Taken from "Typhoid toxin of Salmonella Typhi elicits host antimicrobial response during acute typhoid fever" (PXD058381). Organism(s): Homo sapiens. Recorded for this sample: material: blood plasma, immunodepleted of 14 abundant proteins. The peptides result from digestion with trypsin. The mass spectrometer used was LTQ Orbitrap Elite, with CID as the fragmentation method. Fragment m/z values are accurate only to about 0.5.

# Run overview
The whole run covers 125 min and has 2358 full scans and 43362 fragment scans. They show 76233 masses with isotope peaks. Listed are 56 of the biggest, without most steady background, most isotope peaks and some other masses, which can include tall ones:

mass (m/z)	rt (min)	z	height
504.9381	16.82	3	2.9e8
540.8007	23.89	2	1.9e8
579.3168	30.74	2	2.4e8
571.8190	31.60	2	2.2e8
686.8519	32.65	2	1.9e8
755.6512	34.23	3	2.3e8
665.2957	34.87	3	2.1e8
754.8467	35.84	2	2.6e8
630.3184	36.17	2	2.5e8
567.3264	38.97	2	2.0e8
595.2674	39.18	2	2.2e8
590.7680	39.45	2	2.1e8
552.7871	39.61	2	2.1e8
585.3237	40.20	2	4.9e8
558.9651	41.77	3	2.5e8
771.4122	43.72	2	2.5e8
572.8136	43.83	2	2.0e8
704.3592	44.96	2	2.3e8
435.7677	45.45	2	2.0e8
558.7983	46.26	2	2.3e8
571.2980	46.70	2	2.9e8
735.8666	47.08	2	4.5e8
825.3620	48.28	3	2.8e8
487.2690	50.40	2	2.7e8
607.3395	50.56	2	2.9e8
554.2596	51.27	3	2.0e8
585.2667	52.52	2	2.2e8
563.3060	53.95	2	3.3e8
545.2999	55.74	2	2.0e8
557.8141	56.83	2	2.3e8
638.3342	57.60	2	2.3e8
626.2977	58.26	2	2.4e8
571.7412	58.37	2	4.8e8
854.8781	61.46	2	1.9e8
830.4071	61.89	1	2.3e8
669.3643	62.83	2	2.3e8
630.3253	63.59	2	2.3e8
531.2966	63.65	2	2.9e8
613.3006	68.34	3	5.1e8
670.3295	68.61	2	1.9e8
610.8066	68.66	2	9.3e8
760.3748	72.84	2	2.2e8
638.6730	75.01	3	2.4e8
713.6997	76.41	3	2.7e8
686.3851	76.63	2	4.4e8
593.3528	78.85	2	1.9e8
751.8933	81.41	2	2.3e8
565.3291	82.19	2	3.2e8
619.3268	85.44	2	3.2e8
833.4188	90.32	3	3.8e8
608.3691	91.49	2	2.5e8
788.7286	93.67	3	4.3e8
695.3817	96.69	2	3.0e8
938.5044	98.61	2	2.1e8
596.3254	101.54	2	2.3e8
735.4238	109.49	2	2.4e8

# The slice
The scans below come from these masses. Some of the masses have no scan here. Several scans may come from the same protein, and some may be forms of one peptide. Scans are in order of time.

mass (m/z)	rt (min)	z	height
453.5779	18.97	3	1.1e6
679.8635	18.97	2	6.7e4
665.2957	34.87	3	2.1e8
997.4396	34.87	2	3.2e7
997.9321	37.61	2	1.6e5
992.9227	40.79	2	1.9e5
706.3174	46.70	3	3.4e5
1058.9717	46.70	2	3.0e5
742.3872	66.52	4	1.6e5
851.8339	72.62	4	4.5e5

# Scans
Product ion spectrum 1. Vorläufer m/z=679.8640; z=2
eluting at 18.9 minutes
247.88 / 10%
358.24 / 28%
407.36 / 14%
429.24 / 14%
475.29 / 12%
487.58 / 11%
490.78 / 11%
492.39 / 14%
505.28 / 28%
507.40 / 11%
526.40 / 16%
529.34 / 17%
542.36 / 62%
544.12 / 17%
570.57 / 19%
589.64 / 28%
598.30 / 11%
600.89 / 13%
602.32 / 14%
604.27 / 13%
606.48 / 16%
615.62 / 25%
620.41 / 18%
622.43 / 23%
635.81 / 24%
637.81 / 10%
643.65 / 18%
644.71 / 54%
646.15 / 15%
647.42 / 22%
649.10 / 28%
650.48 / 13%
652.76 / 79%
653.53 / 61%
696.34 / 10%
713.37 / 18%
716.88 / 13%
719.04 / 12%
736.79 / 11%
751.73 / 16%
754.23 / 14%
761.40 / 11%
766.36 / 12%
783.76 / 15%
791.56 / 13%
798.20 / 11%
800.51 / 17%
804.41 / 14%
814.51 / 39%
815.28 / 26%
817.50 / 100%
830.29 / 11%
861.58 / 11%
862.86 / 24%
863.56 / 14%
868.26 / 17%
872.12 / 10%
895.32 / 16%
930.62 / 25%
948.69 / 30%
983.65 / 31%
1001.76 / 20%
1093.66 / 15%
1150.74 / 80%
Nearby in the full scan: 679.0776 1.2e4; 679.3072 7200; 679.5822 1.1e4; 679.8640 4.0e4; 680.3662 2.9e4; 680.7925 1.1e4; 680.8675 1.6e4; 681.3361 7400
Candidates:
- AHGYIPSKFPNK [secure, 99%]
Matched peaks:
358.24 → y(3)
429.24 → b(4)
505.28 → y(4)
542.36 → b(5)
644.71 → y(11)++
800.51 → y(7)-NH3
817.50 → y(7)
930.62 → y(8)
983.65 → b(9)-H2O
1093.66 → y(9)
1150.74 → y(10)

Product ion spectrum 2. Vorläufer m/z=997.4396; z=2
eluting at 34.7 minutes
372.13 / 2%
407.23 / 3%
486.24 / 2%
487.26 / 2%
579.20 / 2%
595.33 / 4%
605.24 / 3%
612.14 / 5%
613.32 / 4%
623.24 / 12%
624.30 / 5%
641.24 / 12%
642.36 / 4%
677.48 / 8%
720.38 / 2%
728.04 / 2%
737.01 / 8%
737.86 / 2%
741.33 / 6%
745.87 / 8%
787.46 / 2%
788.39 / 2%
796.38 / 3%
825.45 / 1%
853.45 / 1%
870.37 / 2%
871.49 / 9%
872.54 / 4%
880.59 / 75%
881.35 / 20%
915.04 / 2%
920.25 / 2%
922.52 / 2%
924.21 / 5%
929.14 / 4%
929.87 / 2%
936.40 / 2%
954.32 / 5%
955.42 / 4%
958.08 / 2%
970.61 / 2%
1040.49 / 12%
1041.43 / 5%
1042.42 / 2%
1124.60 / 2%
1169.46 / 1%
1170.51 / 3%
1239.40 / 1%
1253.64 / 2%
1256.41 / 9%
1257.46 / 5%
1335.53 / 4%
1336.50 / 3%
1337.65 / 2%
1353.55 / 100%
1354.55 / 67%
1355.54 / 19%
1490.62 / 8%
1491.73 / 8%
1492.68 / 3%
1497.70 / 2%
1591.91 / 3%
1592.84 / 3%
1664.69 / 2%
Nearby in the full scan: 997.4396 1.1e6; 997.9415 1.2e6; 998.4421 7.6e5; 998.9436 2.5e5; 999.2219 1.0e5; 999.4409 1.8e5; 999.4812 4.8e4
Candidates:
- FSPATHPSEGLEENYC(cam)R [secure, 99%]
Matched peaks:
595.33 → y(4)-NH3
612.14 → y(4)
623.24 → b(6)-H2O
624.30 → b(6)-H2O M+1
641.24 → b(6)
642.36 → b(6) M+1
677.48 → y(11)++
720.38 → b(7)-H2O
741.33 → y(5)
745.87 → y(12)++
796.38 → y(13)++
825.45 → b(8)
870.37 → y(6)
871.49 → y(15)-H2O++
880.59 → y(15)++
924.21 → y(16)++
954.32 → b(9)
955.42 → b(9) M+1
1040.49 → y(8)
1041.43 → y(8) M+1
1253.64 → b(12)
1256.41 → y(10)
1257.46 → y(10) M+1
1335.53 → y(11)-H2O
1353.55 → y(11)
1354.55 → y(11) M+1
1490.62 → y(12)
1491.73 → y(12) M+1

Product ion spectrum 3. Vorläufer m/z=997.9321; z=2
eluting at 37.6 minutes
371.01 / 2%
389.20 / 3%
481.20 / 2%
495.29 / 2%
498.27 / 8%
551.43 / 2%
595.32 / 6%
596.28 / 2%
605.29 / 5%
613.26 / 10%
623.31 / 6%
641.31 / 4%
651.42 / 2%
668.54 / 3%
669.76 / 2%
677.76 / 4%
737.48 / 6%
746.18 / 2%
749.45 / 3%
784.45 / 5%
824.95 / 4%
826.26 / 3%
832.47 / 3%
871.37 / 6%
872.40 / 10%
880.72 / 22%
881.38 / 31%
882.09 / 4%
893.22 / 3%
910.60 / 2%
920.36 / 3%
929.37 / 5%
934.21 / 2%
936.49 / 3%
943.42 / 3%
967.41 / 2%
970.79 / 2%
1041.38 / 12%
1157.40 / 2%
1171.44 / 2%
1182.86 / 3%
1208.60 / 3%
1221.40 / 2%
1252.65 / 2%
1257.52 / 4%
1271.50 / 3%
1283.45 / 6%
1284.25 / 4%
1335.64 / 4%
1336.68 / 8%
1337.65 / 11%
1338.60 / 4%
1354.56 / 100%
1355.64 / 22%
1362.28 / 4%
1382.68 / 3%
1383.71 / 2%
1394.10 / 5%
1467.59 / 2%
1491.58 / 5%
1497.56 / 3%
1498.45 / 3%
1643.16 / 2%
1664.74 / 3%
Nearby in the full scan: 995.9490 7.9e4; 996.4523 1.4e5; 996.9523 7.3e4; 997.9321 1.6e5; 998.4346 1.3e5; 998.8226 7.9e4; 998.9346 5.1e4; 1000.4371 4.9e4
Relative to scan 2, the neutral mass is about 0.98 Da heavier. The peaks in common include scan 2's b(6), y(11)++ and y(15)++.
Candidates:
- FSPATHPSEGLEEN(deam)YC(cam)R [probable, 90%]
Matched peaks:
481.20 → y(3)-NH3
498.27 → y(3)
595.32 → y(4)-H2O
613.26 → y(4)
623.31 → b(6)-H2O
641.31 → b(6)
677.76 → y(11)++
832.47 → y(14)++
871.37 → y(6)
880.72 → y(15)++
936.49 → b(9)-H2O
967.41 → y(7)-NH3
1041.38 → y(8)
1257.52 → y(10)
1337.65 → y(11)-NH3
1338.60 → y(11)-NH3 M+1
1354.56 → y(11)
1355.64 → y(11) M+1
1382.68 → b(13)
1383.71 → b(13) M+1
1491.58 → y(12)
1497.56 → b(14)

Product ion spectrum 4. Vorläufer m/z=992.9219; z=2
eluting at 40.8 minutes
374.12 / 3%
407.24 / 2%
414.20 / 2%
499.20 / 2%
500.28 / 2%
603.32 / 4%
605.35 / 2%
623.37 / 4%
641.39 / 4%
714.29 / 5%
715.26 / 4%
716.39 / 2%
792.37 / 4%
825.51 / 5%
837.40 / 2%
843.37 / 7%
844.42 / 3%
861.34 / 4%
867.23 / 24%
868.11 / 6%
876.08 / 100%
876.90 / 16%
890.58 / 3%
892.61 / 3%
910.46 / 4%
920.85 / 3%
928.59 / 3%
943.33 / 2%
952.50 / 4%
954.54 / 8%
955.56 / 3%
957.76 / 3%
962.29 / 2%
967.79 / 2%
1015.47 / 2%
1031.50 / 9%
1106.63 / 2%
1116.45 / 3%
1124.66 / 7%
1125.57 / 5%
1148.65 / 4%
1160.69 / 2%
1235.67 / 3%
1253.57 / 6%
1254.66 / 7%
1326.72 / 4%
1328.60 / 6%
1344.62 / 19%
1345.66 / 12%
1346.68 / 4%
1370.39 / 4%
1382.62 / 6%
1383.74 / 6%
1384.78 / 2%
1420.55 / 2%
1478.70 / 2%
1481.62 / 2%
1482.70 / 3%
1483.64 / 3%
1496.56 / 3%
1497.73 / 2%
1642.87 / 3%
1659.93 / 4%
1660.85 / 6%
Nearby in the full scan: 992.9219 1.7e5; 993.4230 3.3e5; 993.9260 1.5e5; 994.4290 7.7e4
Relative to scan 2, the neutral mass is about 9.04 Da lighter. Recurring here: scan 2's b(6), b(8), b(9) and b(12). Moved by the same mass: scan 2's y(4) to 603.32, y(6) to 861.34, y(8) to 1031.50, y(11) to 1344.62, y(12) to 1481.62.
Candidates:
- FSPATHPSEGLEENYC(triox)R [probable, 85%]
Matched peaks:
603.32 → y(4)
623.37 → b(6)-H2O
641.39 → b(6)
714.29 → y(5)-H2O
825.51 → b(8)
843.37 → y(6)-H2O
861.34 → y(6)
867.23 → y(15)-H2O++
876.08 → y(15)++
954.54 → b(9)
955.56 → b(9) M+1
1031.50 → y(8)
1106.63 → b(11)-H2O
1124.66 → b(11)
1125.57 → b(11) M+1
1160.69 → y(9)
1235.67 → b(12)-H2O
1253.57 → b(12)
1344.62 → y(11)
1345.66 → y(11) M+1
1382.62 → b(13)
1383.74 → b(13) M+1
1478.70 → b(14)-H2O
1481.62 → y(12)
1642.87 → b(15)-NH3
1659.93 → b(15)

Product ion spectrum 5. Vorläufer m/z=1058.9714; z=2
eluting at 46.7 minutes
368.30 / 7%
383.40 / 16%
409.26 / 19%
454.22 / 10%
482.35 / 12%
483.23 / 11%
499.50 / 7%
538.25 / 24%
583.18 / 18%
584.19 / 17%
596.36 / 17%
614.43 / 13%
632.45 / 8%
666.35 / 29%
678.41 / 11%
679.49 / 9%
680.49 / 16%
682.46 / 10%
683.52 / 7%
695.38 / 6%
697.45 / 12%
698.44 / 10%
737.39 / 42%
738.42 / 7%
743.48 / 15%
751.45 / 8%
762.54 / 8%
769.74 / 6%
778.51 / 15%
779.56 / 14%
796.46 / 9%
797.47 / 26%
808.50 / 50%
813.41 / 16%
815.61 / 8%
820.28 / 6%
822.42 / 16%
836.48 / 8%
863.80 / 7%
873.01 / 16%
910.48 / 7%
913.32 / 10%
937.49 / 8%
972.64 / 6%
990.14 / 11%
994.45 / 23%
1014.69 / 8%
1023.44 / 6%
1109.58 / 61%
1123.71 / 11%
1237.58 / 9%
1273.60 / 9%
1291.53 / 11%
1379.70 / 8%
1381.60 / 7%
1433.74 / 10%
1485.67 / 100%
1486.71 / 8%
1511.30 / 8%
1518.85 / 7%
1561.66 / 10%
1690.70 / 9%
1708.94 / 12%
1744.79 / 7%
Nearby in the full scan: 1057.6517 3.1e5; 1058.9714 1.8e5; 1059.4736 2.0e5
Candidates:
- ATTVTGTPC(triox)QDWAAQEPHR [probable, 85%]
Matched peaks:
409.26 → y(3)
538.25 → y(4)
614.43 → b(7)-H2O
632.45 → b(7)
666.35 → y(5)
737.39 → y(6)
738.42 → y(6) M+1
743.48 → y(12)++
808.50 → y(7)
813.41 → y(14)-H2O++
822.42 → y(14)++
863.80 → y(15)-H2O++
873.01 → y(15)++
994.45 → y(8)
1014.69 → y(18)-H2O++
1023.44 → y(18)++
1109.58 → y(9)
1237.58 → y(10)
1291.53 → b(12)-H2O
1485.67 → y(12)
1486.71 → y(12) M+1
1561.66 → b(15)-H2O
1690.70 → b(16)-H2O
1744.79 → y(15)

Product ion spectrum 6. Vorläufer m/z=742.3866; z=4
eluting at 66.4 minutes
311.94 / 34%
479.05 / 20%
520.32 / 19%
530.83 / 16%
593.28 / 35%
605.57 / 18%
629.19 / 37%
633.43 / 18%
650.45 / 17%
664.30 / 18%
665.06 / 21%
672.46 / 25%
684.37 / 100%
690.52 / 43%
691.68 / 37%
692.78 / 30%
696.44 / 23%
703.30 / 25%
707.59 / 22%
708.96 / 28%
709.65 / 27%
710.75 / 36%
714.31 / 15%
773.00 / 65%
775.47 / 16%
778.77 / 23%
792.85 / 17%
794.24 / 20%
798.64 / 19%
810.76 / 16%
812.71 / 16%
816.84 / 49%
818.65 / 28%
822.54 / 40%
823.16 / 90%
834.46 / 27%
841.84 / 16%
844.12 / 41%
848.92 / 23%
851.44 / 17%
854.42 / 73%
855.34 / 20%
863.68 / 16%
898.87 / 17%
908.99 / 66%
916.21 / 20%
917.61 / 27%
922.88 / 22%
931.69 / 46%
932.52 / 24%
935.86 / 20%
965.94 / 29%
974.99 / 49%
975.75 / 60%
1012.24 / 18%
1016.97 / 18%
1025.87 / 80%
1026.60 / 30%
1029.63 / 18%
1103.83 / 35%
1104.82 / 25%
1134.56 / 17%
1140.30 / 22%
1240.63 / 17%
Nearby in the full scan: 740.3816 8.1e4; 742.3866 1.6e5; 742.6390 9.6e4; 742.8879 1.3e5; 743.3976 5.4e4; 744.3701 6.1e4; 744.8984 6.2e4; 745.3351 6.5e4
Candidates:
- DKYILQGVTSW(diox)GLGC(cam)ARPNKPGVYVR [probable, 90%]
Matched peaks:
520.32 → b(4)
593.28 → y(5)
629.19 → y(11)++
633.43 → b(5)
672.46 → y(6)-H2O
684.37 → y(18)+++
690.52 → y(6)
708.96 → y(12)++
794.24 → y(14)++
816.84 → y(22)+++
818.65 → y(7) or b(7)
822.54 → y(15)++
854.42 → y(23)+++
898.87 → b(24)+++
917.61 → b(8)
931.69 → y(16)++
974.99 → y(17)++
1025.87 → y(18)++
1029.63 → y(9)
1103.83 → y(20)++

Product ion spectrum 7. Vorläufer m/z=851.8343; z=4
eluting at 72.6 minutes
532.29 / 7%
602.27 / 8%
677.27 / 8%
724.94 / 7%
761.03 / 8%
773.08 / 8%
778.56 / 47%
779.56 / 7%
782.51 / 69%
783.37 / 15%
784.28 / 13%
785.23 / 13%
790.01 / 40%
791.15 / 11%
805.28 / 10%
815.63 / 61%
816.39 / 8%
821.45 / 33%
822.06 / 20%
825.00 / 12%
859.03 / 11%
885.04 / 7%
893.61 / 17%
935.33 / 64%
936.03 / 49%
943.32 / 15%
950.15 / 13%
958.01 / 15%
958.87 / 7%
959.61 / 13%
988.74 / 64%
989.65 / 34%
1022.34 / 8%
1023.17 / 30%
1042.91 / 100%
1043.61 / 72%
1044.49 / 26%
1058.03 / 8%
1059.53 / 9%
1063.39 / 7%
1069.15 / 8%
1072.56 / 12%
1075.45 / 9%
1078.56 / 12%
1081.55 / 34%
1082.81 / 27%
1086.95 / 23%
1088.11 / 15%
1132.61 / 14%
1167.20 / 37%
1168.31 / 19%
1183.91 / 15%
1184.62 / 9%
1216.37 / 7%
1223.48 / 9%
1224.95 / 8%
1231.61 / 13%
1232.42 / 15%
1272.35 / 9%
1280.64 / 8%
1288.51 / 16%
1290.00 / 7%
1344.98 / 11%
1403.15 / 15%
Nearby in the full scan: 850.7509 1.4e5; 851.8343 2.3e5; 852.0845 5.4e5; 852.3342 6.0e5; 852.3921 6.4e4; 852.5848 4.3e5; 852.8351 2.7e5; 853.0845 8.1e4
Candidates:
- YDYC(cam)DILEC(cam)EEEC(cam)MHC(cam)SGENYDGKISK [secure, 99%]
Matched peaks:
532.29 → y(5)
602.27 → b(4)
724.94 → y(18)+++
778.56 → y(19)+++
821.45 → y(20)+++
893.61 → y(15)++
935.33 → y(23)+++
943.32 → b(7)
958.01 → y(16)++
988.74 → y(24)+++
1022.34 → y(17)++
1042.91 → y(25)+++
1058.03 → b(25)+++
1072.56 → b(8)
1086.95 → y(18)++ or b(26)+++
1167.20 → y(19)++
1231.61 → y(20)++
1232.42 → b(9)
1288.51 → y(21)++
1344.98 → y(22)++

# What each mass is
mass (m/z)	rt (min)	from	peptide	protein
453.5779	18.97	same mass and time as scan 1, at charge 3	AHGYIPSKFPNK	PLG
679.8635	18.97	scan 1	AHGYIPSKFPNK	PLG
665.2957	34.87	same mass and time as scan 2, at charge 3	FSPATHPSEGLEENYC(cam)R	PLG
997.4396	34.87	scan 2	FSPATHPSEGLEENYC(cam)R	PLG
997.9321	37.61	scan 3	FSPATHPSEGLEEN(deam)YC(cam)R	PLG
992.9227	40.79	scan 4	FSPATHPSEGLEENYC(triox)R	PLG
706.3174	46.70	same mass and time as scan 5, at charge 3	ATTVTGTPC(triox)QDWAAQEPHR	PLG
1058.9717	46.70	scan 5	ATTVTGTPC(triox)QDWAAQEPHR	PLG
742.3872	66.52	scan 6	DKYILQGVTSW(diox)GLGC(cam)ARPNKPGVYVR	PLG
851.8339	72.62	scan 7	YDYC(cam)DILEC(cam)EEEC(cam)MHC(cam)SGENYDGKISK	PLG

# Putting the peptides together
- Scans 1, 2, 3, 4, 5, 6 and 7: 5 peptides of Plasminogen (PLG, P00747). These scans cover residues 137-153, 173-199, 216-227, 494-512 and 770-795 of its 810 residues.